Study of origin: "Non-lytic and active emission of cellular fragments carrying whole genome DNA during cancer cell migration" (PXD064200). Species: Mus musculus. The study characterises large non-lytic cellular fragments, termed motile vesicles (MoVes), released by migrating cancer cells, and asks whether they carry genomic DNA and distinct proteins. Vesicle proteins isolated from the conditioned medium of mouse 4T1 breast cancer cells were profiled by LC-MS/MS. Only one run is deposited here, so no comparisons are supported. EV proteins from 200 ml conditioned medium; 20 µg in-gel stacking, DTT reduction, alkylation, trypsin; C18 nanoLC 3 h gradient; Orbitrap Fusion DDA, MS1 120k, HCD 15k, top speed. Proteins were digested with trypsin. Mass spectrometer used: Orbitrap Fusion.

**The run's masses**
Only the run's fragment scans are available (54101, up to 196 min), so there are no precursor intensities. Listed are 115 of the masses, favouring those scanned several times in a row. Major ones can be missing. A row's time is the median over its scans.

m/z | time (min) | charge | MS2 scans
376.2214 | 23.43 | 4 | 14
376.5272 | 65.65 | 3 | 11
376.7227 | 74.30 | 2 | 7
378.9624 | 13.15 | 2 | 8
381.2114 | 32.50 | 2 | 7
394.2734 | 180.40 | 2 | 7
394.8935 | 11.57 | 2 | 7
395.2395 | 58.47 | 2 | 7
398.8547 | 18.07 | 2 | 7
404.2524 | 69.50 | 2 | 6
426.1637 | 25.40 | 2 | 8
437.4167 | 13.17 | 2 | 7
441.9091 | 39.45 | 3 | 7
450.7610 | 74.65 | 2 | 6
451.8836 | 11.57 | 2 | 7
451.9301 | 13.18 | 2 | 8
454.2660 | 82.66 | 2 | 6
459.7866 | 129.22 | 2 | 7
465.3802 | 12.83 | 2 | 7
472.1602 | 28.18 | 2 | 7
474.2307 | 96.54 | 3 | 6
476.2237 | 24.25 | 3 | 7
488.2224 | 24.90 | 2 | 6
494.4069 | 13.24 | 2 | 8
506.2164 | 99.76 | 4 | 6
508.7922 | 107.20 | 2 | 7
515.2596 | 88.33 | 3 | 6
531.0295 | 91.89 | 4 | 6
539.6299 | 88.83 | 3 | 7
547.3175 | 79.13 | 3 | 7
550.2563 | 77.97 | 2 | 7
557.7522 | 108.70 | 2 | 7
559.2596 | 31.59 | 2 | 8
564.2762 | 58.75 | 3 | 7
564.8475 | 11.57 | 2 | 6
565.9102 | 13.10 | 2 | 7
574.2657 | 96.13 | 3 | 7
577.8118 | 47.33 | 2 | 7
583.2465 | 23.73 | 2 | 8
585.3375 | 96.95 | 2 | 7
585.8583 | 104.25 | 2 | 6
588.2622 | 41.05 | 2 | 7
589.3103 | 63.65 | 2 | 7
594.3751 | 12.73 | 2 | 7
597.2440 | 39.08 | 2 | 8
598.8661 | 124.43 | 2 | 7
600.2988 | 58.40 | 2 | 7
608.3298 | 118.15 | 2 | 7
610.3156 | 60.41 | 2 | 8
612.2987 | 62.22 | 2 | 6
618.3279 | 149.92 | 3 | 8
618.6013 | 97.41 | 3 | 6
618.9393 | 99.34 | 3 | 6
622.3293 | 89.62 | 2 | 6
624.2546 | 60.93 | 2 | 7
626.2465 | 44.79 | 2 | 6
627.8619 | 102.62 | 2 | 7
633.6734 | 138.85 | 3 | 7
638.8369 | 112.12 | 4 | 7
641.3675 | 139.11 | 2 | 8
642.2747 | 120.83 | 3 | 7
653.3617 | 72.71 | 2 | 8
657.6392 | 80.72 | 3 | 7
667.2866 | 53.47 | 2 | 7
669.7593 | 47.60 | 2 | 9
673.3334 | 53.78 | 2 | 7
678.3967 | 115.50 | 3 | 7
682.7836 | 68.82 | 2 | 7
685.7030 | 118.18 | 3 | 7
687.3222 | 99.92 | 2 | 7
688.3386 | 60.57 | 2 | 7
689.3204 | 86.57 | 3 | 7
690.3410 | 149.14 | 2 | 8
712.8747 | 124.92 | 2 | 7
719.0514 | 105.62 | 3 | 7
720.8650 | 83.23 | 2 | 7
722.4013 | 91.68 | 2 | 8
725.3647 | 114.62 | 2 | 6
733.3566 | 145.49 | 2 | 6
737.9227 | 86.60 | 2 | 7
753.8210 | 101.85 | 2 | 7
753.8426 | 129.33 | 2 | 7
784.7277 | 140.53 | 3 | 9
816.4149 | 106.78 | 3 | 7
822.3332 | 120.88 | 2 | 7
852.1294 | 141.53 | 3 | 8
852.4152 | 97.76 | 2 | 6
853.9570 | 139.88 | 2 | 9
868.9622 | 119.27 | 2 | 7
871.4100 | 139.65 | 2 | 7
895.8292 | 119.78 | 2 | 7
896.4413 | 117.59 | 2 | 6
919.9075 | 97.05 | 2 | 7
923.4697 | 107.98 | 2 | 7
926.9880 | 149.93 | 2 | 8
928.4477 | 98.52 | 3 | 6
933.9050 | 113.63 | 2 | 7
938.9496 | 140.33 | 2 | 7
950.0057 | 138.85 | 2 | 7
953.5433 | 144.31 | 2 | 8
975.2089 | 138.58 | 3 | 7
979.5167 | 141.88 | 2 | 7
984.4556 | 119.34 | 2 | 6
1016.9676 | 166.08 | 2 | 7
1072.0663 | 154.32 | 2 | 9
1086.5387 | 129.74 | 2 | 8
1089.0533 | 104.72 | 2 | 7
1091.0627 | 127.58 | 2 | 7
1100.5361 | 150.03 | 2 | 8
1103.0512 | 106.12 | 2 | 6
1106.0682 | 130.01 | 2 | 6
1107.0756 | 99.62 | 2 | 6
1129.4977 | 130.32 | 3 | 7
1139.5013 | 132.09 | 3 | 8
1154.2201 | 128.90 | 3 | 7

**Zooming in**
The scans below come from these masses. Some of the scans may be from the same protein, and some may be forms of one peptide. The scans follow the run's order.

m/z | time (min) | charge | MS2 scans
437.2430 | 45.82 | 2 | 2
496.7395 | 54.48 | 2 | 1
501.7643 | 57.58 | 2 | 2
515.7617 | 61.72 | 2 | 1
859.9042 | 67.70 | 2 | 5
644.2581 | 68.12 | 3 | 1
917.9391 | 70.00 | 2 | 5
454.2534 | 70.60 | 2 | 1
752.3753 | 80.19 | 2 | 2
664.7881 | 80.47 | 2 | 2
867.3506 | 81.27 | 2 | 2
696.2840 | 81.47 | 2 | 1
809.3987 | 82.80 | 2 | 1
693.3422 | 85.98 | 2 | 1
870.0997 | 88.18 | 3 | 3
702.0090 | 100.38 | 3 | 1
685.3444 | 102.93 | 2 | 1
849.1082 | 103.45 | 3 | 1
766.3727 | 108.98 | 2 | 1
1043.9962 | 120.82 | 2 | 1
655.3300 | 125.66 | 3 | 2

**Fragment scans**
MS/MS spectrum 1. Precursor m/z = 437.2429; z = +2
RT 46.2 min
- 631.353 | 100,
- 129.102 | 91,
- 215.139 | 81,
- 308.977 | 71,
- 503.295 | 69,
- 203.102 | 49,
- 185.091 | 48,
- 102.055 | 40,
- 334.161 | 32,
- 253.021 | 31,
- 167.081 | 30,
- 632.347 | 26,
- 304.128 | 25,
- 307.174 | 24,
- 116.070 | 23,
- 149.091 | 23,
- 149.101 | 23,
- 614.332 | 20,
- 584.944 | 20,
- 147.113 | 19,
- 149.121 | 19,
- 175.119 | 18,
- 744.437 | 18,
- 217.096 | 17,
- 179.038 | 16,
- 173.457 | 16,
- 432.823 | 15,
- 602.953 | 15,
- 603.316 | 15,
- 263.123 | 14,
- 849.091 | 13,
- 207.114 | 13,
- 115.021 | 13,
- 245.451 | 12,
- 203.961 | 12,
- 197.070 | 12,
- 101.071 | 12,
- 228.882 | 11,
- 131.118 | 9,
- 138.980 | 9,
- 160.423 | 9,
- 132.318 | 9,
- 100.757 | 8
Fragment assignments: none
ID: unassigned

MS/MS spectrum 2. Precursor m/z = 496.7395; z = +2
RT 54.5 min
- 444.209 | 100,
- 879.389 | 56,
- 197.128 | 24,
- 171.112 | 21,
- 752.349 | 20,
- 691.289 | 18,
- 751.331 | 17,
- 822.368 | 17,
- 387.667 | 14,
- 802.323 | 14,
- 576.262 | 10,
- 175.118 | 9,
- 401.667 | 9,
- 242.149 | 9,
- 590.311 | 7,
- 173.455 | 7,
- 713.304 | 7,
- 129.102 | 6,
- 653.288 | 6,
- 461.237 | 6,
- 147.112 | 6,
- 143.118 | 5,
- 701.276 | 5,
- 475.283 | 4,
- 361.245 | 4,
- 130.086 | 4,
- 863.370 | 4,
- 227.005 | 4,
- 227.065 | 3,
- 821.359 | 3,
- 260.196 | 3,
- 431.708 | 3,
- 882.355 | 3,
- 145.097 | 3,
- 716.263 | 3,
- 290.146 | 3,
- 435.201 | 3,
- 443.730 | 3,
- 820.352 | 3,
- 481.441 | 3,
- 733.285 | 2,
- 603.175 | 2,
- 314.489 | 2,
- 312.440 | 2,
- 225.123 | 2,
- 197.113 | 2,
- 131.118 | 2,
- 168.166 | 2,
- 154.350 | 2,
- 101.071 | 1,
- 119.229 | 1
Fragment assignments:
129.102 y1-H2O
130.086 y1-NH3
143.118 a2
147.112 y1
171.112 b2
242.149 b3
260.196 y2
361.245 y3
444.209 internal-NDTL
590.311 y5
716.263 b7-NH3
733.285 b7
751.331 y6
822.368 y7
879.389 y8
ID: LGAC[+58.0055]NDTLK
Match probability: 0.99
Alternative assignments: none

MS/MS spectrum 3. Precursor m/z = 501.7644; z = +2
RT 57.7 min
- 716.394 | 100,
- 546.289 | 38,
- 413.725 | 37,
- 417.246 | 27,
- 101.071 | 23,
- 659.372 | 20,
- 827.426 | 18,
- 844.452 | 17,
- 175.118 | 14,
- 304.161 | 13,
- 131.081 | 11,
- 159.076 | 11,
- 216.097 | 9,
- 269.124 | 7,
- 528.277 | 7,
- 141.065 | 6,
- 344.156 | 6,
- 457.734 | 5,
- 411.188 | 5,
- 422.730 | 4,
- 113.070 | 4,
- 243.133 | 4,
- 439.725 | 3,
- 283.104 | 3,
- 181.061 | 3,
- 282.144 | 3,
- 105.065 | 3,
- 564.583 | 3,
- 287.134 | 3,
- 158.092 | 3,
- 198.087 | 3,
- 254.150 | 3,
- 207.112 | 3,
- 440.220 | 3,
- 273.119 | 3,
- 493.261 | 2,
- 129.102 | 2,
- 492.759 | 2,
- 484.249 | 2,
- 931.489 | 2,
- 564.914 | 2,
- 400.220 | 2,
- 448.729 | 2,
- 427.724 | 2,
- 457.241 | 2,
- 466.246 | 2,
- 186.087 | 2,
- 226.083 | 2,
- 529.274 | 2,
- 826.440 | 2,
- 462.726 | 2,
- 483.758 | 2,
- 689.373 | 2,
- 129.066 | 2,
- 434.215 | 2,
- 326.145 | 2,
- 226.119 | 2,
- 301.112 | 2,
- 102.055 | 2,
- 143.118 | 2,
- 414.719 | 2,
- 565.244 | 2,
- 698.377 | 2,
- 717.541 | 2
Fragment assignments:
101.071 Q immonium
102.055 E immonium
131.081 a2
141.065 b2-H2O
158.092 y1-NH3
159.076 b2
175.118 y1
186.087 internal-QG
198.087 internal-SQ-H2O
216.097 internal-SQ
243.133 internal-LE
269.124 b3-H2O
273.119 internal-SQG
287.134 b3
304.161 y2
326.145 b4-H2O
344.156 b4
400.220 y3-NH3
413.725 y7-H2O++
417.246 y3
422.730 y7++
457.241 b5
457.734 y8-NH3++
466.246 y8++
492.759 parent-H2O++
493.261 parent-H2O++ isotope
528.277 y4-H2O
546.289 y4
659.372 y5
698.377 y6-H2O
716.394 y6
826.440 y7-H2O
827.426 y7-NH3
844.452 y7
931.489 y8
ID: ASQGLELER
Match probability: 0.99
Alternative assignments: none

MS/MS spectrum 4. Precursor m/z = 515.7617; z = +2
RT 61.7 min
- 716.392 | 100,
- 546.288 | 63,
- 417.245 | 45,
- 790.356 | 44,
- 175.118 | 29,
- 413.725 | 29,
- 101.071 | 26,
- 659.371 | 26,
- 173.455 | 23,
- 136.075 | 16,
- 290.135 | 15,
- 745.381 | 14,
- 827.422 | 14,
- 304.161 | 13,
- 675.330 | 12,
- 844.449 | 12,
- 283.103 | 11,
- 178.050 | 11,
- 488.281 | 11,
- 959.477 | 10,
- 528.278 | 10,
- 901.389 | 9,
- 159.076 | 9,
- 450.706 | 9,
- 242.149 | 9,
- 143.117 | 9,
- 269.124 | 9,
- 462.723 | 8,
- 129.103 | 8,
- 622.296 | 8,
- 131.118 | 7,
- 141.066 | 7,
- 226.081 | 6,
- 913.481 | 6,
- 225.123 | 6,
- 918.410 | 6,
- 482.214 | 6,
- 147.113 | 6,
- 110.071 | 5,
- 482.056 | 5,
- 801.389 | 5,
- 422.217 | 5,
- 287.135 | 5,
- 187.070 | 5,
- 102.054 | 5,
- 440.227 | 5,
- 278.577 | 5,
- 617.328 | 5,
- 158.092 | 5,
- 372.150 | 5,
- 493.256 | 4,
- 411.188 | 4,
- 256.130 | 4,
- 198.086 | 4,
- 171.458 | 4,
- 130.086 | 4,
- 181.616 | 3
Compared with scan 3, the neutral mass is about 27.99 Da heavier. Recurring here: that scan's y1, y2, y3, y4, y5, y6 and y7. Shifted by that mass: scan 3's b2 to 187.070, b4 to 372.150.
Fragment assignments:
101.071 Q immonium
102.054 E immonium
158.092 y1-NH3
159.076 a2
175.118 y1
187.070 b2
287.135 a3
304.161 y2
372.150 b4
413.725 y7-H2O++
417.245 y3
528.278 y4-H2O
546.288 y4
659.371 y5
716.392 y6
827.422 y7-NH3
844.449 y7
913.481 y8-H2O
ID: [+27.9949]-ASQGLELER
Match probability: 0.50
Alternative assignments: AS[+27.9949]QGLELER [0.40]

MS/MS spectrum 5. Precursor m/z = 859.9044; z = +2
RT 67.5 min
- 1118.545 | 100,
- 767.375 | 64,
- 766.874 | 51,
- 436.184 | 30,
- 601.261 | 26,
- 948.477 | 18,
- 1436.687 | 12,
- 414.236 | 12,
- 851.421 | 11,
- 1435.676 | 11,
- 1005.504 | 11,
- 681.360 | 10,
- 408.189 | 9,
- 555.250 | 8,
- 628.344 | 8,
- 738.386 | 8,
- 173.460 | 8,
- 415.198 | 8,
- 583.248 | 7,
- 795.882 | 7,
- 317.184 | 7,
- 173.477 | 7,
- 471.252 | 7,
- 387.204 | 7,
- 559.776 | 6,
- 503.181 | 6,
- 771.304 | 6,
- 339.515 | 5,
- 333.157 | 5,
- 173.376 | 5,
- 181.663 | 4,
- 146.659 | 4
Fragment assignments:
317.184 y3
414.236 y4
415.198 internal-PP[+15.9949]GF
436.184 b5-H2O
471.252 y5
559.776 y12++
583.248 b6-H2O
601.261 b6
681.360 y7
738.386 y8
766.874 y16++
767.375 y16++ isotope
851.421 y9
948.477 y10
1005.504 y11
1118.545 y12
1435.676 y15
1436.687 y15 isotope
ID: EGPP[+15.9949]GFP[+15.9949]GPP[+15.9949]GPP[+15.9949]GPP[+15.9949]GK
Match probability: 0.70
Alternative assignments: something unlisted [0.30]

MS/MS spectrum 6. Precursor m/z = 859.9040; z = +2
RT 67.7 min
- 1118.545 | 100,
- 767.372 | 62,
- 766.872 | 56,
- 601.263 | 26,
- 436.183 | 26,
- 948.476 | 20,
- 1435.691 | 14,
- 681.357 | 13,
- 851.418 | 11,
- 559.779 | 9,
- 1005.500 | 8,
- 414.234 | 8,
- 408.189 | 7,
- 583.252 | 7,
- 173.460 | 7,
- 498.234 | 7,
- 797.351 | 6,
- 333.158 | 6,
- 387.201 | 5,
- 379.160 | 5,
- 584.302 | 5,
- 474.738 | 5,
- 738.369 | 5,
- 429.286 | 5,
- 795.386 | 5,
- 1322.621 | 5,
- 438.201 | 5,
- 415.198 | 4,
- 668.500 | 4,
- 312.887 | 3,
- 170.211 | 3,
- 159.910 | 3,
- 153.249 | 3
Fragment assignments:
379.160 b4-H2O
414.234 y4
415.198 internal-PP[+15.9949]GF
436.183 b5-H2O
438.201 internal-P[+15.9949]GPP[+15.9949]G
474.738 y10++
559.779 y12++
583.252 b6-H2O
584.302 y6
601.263 b6
681.357 y7
738.369 y8
766.872 y16++
767.372 y16++ isotope
795.386 y17++
851.418 y9
948.476 y10
1005.500 y11
1118.545 y12
1322.621 y14
1435.691 y15
ID: EGPP[+15.9949]GFP[+15.9949]GPP[+15.9949]GPP[+15.9949]GPP[+15.9949]GK
Match probability: 0.70
Alternative assignments: something unlisted [0.30]

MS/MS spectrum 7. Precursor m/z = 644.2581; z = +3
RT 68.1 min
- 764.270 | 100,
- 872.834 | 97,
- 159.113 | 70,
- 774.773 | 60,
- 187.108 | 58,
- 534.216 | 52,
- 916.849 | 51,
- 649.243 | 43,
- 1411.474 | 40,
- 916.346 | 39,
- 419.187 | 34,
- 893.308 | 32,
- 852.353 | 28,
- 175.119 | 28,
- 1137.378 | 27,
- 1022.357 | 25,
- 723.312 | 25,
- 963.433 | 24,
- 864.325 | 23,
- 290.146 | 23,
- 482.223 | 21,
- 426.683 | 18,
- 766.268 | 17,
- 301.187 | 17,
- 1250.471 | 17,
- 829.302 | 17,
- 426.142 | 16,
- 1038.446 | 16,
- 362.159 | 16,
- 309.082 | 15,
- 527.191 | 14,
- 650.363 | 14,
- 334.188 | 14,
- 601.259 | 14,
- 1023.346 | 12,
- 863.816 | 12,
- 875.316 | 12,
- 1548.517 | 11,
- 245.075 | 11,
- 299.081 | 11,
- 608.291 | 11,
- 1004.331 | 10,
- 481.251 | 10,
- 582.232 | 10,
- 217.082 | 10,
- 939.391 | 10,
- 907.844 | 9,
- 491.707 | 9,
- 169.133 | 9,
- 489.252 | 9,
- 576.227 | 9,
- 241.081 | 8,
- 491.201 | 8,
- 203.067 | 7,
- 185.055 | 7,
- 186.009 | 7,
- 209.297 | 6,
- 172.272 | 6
Fragment assignments:
159.113 a2
175.119 y1
187.108 b2
217.082 internal-DE-CO
245.075 internal-DE
290.146 y2
299.081 internal-HC[+58.0055]
334.188 internal-PVH
419.187 y3
527.191 internal-HC[+58.0055]LD
534.216 y4
649.243 y5
723.312 internal-PVHC[+58.0055]LD
764.270 y6
766.268 y12-NH3++
774.773 y12++
863.816 y14-H2O++
864.325 y14-NH3++
872.834 y14++
875.316 y7-H2O
893.308 y7
907.844 y15-NH3++
916.346 y15++
916.849 y15++ isotope
1004.331 y8-H2O
1022.357 y8
1038.446 b9
1137.378 y9
1250.471 y10
1411.474 y11
1548.517 y12
ID: VSPVHC[+58.0055]LDEEDDDEDR
Match probability: 0.99
Alternative assignments: none

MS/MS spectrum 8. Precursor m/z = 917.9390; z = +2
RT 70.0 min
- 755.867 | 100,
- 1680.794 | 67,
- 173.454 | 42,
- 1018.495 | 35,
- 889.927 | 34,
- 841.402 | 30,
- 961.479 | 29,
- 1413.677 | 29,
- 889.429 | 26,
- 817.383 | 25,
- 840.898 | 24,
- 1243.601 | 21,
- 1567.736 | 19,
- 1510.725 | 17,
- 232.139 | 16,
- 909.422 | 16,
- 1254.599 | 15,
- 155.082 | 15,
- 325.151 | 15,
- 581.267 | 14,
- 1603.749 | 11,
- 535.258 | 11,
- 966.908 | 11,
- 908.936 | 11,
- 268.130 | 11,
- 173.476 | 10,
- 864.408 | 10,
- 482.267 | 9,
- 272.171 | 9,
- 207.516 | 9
Fragment assignments:
155.082 b2
232.139 y2
268.130 b3
325.151 b4
535.258 b6
581.267 y5
755.867 y15++
817.383 b9
840.898 y17++
841.402 y17++ isotope
864.408 y8
889.429 y18++
889.927 y18++ isotope
908.936 parent-H2O++
909.422 parent-NH3++
961.479 y9
1018.495 y10
1243.601 y12
1254.599 b14
1413.677 y14
1510.725 y15
1567.736 y16
1603.749 b17
1680.794 y17
ID: GPP[+15.9949]GPP[+15.9949]GPQGPP[+15.9949]GIGYEGR
Match probability: 0.75
Alternative assignments: something unlisted [0.25]

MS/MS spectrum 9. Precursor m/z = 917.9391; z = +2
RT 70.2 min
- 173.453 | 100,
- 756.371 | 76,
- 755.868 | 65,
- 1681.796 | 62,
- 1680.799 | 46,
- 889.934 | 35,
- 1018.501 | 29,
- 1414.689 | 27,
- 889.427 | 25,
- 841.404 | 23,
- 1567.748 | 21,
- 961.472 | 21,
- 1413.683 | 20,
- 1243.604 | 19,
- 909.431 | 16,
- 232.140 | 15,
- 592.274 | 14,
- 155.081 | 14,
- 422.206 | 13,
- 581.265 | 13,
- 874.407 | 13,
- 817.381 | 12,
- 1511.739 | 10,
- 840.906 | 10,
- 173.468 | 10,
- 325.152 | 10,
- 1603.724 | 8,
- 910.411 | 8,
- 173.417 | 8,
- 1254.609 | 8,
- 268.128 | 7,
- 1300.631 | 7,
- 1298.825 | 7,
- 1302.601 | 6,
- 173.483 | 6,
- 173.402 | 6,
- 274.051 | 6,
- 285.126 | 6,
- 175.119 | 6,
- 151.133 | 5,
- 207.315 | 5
Fragment assignments:
155.081 b2
175.119 y1
232.140 y2
268.128 b3
325.152 b4
422.206 b5
581.265 y5
592.274 b7
755.868 y15++
756.371 y15++ isotope
817.381 b9
840.906 y17++
874.407 b10
889.427 y18++
889.934 y18++ isotope
909.431 parent-NH3++
961.472 y9
1018.501 y10
1243.604 y12
1254.609 b14
1300.631 y13
1413.683 y14
1414.689 y14 isotope
1567.748 y16
1603.724 b17
1680.799 y17
1681.796 y17 isotope
ID: GPP[+15.9949]GPP[+15.9949]GPQGPP[+15.9949]GIGYEGR
Match probability: 0.70
Alternative assignments: something unlisted [0.30]

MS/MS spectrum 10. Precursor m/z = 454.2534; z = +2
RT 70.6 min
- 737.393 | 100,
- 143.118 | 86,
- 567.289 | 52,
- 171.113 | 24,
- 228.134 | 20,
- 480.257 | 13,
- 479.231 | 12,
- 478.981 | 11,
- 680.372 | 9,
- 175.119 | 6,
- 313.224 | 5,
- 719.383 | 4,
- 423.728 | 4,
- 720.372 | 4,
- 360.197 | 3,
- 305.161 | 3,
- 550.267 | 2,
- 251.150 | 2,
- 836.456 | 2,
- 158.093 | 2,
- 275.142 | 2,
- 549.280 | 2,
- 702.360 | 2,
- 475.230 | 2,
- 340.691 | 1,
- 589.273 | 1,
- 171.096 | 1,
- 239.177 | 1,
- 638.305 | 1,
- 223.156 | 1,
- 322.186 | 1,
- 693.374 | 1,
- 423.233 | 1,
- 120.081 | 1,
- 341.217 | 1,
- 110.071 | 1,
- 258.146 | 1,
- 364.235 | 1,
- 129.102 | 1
Fragment assignments:
120.081 F immonium
143.118 a2
158.093 y1-NH3
171.113 b2
175.119 y1
228.134 b3
258.146 internal-GLS
275.142 y5-H2O++
305.161 y2-NH3
313.224 a4
322.186 y2
340.691 y6++
341.217 b4
360.197 y7-H2O++
423.233 y3
480.257 y4
549.280 y5-H2O
550.267 y5-NH3
567.289 y5
680.372 y6
719.383 y7-H2O
720.372 y7-NH3
737.393 y7
836.456 y8
ID: AVGLSGTFR
Match probability: 0.99
Alternative assignments: none

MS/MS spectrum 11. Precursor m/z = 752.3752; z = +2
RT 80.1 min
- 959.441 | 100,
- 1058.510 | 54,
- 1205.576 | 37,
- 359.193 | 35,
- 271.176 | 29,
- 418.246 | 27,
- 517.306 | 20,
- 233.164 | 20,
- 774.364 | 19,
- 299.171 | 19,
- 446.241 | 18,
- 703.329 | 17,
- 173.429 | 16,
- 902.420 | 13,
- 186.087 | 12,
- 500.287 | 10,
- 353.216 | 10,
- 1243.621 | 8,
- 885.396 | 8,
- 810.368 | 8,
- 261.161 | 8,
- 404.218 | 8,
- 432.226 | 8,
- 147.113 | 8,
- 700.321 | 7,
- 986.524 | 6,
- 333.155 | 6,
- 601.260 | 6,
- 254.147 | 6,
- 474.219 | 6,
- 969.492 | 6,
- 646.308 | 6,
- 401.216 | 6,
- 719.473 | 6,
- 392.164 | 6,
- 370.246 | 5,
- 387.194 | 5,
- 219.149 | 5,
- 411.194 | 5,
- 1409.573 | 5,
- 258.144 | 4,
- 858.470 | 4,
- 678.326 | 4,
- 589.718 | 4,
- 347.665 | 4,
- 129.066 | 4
Fragment assignments:
129.066 b2
147.113 y1
186.087 b3
233.164 internal-LF-CO
261.161 internal-LF
271.176 a4
299.171 b4
359.193 y3
418.246 a5
432.226 internal-FVGQ
446.241 b5
474.219 y4
646.308 y6
703.329 y7
774.364 y8
885.396 y9-NH3
902.420 y9
959.441 y10
1058.510 y11
1205.576 y12
ID: GAGLFVGQAGTADPDK
Match probability: 0.99
Alternative assignments: none

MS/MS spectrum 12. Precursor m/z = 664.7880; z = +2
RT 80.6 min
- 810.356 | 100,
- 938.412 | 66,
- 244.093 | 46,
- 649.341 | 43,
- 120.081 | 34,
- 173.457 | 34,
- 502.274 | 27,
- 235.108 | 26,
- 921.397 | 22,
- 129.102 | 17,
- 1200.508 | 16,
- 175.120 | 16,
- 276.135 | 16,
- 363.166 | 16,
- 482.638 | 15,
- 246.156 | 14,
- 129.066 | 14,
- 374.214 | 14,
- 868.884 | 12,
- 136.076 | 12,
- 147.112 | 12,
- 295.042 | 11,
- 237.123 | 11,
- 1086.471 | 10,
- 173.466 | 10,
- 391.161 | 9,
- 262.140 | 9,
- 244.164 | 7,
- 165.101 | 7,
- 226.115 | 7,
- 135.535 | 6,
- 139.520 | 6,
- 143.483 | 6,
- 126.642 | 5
Fragment assignments:
120.081 F immonium
129.066 b2
175.120 y1
244.093 b3
246.156 y2
276.135 internal-FQ
363.166 a4
374.214 y3
391.161 b4
502.274 y4
649.341 y5
810.356 y6
938.412 y7
1200.508 y9
ID: GADFQC[+58.0055]FQQAR
Match probability: 0.99
Alternative assignments: none

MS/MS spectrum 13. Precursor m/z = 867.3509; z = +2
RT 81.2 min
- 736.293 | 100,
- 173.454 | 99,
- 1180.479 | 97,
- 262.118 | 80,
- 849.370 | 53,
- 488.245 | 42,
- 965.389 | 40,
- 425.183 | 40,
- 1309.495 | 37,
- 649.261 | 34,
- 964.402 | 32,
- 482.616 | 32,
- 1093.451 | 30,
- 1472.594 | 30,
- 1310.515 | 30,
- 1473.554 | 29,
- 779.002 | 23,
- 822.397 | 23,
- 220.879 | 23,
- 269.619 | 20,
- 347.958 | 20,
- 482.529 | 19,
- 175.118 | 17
Fragment assignments:
175.118 y1
262.118 b2
425.183 b3
488.245 y4
649.261 y5
736.293 y6
849.370 y7
964.402 y8
1093.451 y9
1180.479 y10
1472.594 y12
ID: FNYESEDISC[+58.0055]PSER
Match probability: 0.99
Alternative assignments: none

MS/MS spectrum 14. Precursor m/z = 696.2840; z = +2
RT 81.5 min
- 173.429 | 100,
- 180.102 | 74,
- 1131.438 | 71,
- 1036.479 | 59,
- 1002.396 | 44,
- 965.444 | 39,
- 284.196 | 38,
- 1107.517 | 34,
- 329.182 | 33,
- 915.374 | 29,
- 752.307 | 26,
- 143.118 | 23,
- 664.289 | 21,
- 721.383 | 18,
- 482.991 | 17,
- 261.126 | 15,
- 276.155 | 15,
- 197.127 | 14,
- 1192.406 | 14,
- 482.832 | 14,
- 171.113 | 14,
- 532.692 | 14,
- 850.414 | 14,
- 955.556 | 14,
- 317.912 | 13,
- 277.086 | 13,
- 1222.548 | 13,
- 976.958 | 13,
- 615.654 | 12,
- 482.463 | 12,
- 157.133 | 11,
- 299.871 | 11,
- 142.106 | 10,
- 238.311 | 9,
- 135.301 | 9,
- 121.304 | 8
Fragment assignments:
197.127 b2-CH4SO
261.126 b2
752.307 y5
1002.396 y7
1131.438 y8
ID: LM[+15.9949]ESYC[+58.0055]ETWR
Match probability: 0.90
Alternative assignments: none

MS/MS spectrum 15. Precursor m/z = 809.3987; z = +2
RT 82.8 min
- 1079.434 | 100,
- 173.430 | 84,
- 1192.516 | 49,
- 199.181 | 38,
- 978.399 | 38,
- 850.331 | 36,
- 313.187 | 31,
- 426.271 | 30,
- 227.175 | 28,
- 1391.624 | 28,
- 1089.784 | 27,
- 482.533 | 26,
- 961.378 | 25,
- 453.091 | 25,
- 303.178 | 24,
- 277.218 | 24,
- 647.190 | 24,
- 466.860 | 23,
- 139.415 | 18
Fragment assignments:
199.181 a2
227.175 b2
303.178 y2
313.187 internal-LAQ
426.271 b4
850.331 y6
961.378 y7-NH3
978.399 y7
1079.434 y8
1192.516 y9
1391.624 y11
ID: LLAQLTQEC[+58.0055]QEQR
Match probability: 0.99
Alternative assignments: none

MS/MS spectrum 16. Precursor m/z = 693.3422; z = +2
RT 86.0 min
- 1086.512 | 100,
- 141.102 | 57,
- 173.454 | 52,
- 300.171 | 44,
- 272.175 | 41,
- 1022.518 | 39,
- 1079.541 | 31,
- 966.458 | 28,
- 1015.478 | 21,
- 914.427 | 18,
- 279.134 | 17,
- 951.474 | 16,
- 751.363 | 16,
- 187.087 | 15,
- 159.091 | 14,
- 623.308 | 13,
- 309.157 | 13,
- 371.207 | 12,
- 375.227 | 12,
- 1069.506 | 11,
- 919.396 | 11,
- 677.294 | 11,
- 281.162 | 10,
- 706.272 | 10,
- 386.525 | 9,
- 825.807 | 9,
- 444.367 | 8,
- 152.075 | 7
Fragment assignments:
159.091 W immonium
272.175 a2
300.171 b2
371.207 b3
375.227 y3
623.308 y5
751.363 y6
914.427 y7
951.474 y8-CH4SO
1015.478 y8
1022.518 y9-CH4SO
1086.512 y9
ID: IWATYQTM[+15.9949]LDK
Match probability: 0.99
Alternative assignments: none

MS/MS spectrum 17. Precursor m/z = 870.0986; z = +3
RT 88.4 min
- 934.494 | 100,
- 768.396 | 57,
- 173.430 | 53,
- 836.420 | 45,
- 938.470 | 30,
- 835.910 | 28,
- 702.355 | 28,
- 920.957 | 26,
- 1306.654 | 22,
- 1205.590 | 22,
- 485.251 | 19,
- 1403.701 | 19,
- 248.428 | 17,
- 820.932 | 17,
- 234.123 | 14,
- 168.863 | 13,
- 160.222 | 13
Fragment assignments:
234.123 b5-H2O++
485.251 b5
702.355 y13++
768.396 b8
835.910 y16++
920.957 y18++
938.470 b10
1205.590 b13
1306.654 y12
1403.701 y13
ID: DGVGRP[+15.9949]GLP[+15.9949]GPP[+15.9949]GPP[+15.9949]GPVIYVSSEDK
Match probability: 0.35
Alternative assignments: something unlisted [0.65]

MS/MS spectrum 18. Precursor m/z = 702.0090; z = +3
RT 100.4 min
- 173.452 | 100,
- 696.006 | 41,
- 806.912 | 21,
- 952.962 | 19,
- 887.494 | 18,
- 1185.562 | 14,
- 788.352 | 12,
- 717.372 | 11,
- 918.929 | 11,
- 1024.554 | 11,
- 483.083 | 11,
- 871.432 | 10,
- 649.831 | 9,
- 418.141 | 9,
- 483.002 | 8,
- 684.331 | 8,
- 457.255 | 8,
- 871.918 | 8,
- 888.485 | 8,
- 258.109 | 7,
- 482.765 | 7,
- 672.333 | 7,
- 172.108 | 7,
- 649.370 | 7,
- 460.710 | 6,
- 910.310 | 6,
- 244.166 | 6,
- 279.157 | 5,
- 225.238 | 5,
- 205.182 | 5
Fragment assignments:
172.108 a2
649.831 y11++
696.006 parent-H2O+++
788.352 b7-H2O
806.912 y14++
871.432 y15++
887.494 y8
952.962 y16++
1024.554 y9
1185.562 y10
ID: QAYESNLIC[+58.0055]HGLQLEATR
Match probability: 0.90
Alternative assignments: none

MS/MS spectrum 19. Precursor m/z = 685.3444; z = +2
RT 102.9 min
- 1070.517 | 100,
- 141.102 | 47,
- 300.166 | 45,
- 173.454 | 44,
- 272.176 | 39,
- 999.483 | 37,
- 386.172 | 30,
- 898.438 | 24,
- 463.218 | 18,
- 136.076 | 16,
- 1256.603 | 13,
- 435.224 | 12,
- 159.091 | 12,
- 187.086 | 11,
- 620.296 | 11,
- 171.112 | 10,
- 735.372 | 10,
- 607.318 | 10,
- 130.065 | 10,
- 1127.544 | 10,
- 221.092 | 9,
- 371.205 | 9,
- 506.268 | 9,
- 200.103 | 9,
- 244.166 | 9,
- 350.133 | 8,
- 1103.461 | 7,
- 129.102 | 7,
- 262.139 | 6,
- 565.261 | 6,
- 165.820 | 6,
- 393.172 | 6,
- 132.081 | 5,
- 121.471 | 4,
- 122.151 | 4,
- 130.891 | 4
Compared with scan 16, the neutral mass is about 16.00 Da lighter. Recurring here: that scan's b2 and b3. Moved by the same mass: that scan's y5 to 607.318, y6 to 735.372, y7 to 898.438, y8 to 999.483, y9 to 1070.517.
Fragment assignments:
129.102 y1-H2O
136.076 Y immonium
159.091 W immonium
262.139 y2
272.176 a2
300.166 b2
371.205 b3
506.268 y4
607.318 y5
620.296 y10-NH3++
735.372 y6
898.438 y7
999.483 y8
1070.517 y9
1256.603 y10
ID: IWATYQTMLDK
Match probability: 0.99
Alternative assignments: none

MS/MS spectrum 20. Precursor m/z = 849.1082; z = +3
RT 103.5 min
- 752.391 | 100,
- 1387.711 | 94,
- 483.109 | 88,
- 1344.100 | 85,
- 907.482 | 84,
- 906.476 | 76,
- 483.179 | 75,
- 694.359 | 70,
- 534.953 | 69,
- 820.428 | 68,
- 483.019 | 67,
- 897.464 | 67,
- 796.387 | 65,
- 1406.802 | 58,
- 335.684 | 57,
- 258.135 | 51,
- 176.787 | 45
Fragment assignments:
694.359 y13++
752.391 b8
906.476 b10
907.482 b10 isotope
1387.711 y13
ID: DGVGRPGLPGPPGPPGPVIYVSSEDK picked at isotope +1
Match probability: 0.50
Alternative assignments: something unlisted [0.50]

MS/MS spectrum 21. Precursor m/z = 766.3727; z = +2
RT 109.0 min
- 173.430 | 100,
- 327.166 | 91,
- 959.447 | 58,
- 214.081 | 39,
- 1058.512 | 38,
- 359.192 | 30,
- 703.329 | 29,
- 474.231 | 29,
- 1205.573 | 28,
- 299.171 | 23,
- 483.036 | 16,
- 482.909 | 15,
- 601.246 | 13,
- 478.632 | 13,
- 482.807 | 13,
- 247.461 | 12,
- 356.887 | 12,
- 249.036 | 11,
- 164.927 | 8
Fragment assignments:
214.081 b3
299.171 a4
327.166 b4
359.192 y3
474.231 b5
703.329 y7
959.447 y10
1058.512 b12
1205.573 y12
ID: [+27.9949]-GAGLFVGQAGTADPDK
Match probability: 0.40
Alternative assignments: something unlisted [0.60]

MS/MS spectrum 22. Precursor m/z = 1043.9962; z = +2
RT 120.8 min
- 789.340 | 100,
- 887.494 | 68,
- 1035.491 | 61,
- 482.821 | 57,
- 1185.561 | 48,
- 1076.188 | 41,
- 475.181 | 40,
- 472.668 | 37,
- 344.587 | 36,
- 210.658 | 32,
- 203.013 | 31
Fragment assignments:
475.181 b4
789.340 b7
887.494 y8
1035.491 parent-NH3++
1185.561 y10
ID: [-17.0265]-QAYESNLIC[+58.0055]HGLQLEATR
Match probability: 0.60
Alternative assignments: something unlisted [0.40]

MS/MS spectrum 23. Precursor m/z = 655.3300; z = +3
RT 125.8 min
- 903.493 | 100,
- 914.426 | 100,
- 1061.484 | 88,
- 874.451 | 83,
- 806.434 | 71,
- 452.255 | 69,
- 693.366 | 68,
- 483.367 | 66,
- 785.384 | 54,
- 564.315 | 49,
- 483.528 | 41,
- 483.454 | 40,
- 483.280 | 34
Fragment assignments:
452.255 y7++
564.315 y4
693.366 y5
785.384 b7
806.434 y6
874.451 y14++
903.493 y7
914.426 b8
1061.484 b9
ID: SESIRPDEFPLEIFER
Match probability: 0.90
Alternative assignments: none

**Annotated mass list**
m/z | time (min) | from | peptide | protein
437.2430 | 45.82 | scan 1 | unassigned | -
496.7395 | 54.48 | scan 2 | LGAC[+58.0055]NDTLK | Serpinc1
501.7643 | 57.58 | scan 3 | ASQGLELER | Col18a1
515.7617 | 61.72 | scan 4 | [+27.9949]-ASQGLELER (site uncertain) | Col18a1
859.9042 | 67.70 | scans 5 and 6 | EGPP[+15.9949]GFP[+15.9949]GPP[+15.9949]GPP[+15.9949]GPP[+15.9949]GK (uncertain) | Col18a1, if the peptide is right
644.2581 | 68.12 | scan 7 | VSPVHC[+58.0055]LDEEDDDEDR | Col18a1
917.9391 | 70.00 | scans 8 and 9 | GPP[+15.9949]GPP[+15.9949]GPQGPP[+15.9949]GIGYEGR (uncertain) | Col18a1, if the peptide is right
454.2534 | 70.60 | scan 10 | AVGLSGTFR | Col18a1
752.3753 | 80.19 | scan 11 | GAGLFVGQAGTADPDK | Col18a1
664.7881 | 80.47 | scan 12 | GADFQC[+58.0055]FQQAR | Col18a1
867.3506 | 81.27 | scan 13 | FNYESEDISC[+58.0055]PSER | Ano6
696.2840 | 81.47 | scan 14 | LM[+15.9949]ESYC[+58.0055]ETWR | Col18a1
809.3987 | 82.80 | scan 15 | LLAQLTQEC[+58.0055]QEQR | Plcb3
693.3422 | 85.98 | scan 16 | IWATYQTM[+15.9949]LDK | Col18a1
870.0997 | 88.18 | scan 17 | DGVGRP[+15.9949]GLP[+15.9949]GPP[+15.9949]GPP[+15.9949]GPVIYVSSEDK (only a guess) | Col18a1, if the peptide is right
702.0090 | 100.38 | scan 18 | QAYESNLIC[+58.0055]HGLQLEATR | Ano6
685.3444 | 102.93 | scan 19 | IWATYQTMLDK | Col18a1
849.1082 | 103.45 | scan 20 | DGVGRPGLPGPPGPPGPVIYVSSEDK picked at isotope +1 (uncertain) | Col18a1, if the peptide is right
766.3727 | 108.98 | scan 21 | [+27.9949]-GAGLFVGQAGTADPDK (only a guess) | Col18a1, if the peptide is right
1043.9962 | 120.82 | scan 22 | [-17.0265]-QAYESNLIC[+58.0055]HGLQLEATR (uncertain) | Ano6, if the peptide is right
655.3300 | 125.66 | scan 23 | SESIRPDEFPLEIFER | Plcb3

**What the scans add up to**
- Scans 3, 4, 7, 10, 11, 12, 14, 16 and 19: 7 peptides of Collagen alpha-1(XVIII) chain (Col18a1, P39061). These scans cover residues 642-666, 682-697, 1465-1475, 1618-1637 and 1720-1729 of its 1774 residues. Scans 5, 6, 8, 9, 17, 20 and 21 may belong here too.
- Scans 13 and 18: 2 peptides of Anoctamin-6 (Ano6, Q6P9J9). These scans cover residues 99-116 and 253-266 of its 911 residues. Scan 22 may belong here too.
- Scans 15 and 23: 2 peptides of 1-phosphatidylinositol 4,5-bisphosphate phosphodiesterase beta-3 (Plcb3, P51432). These scans cover residues 200-215 and 1168-1180 of its 1234 residues.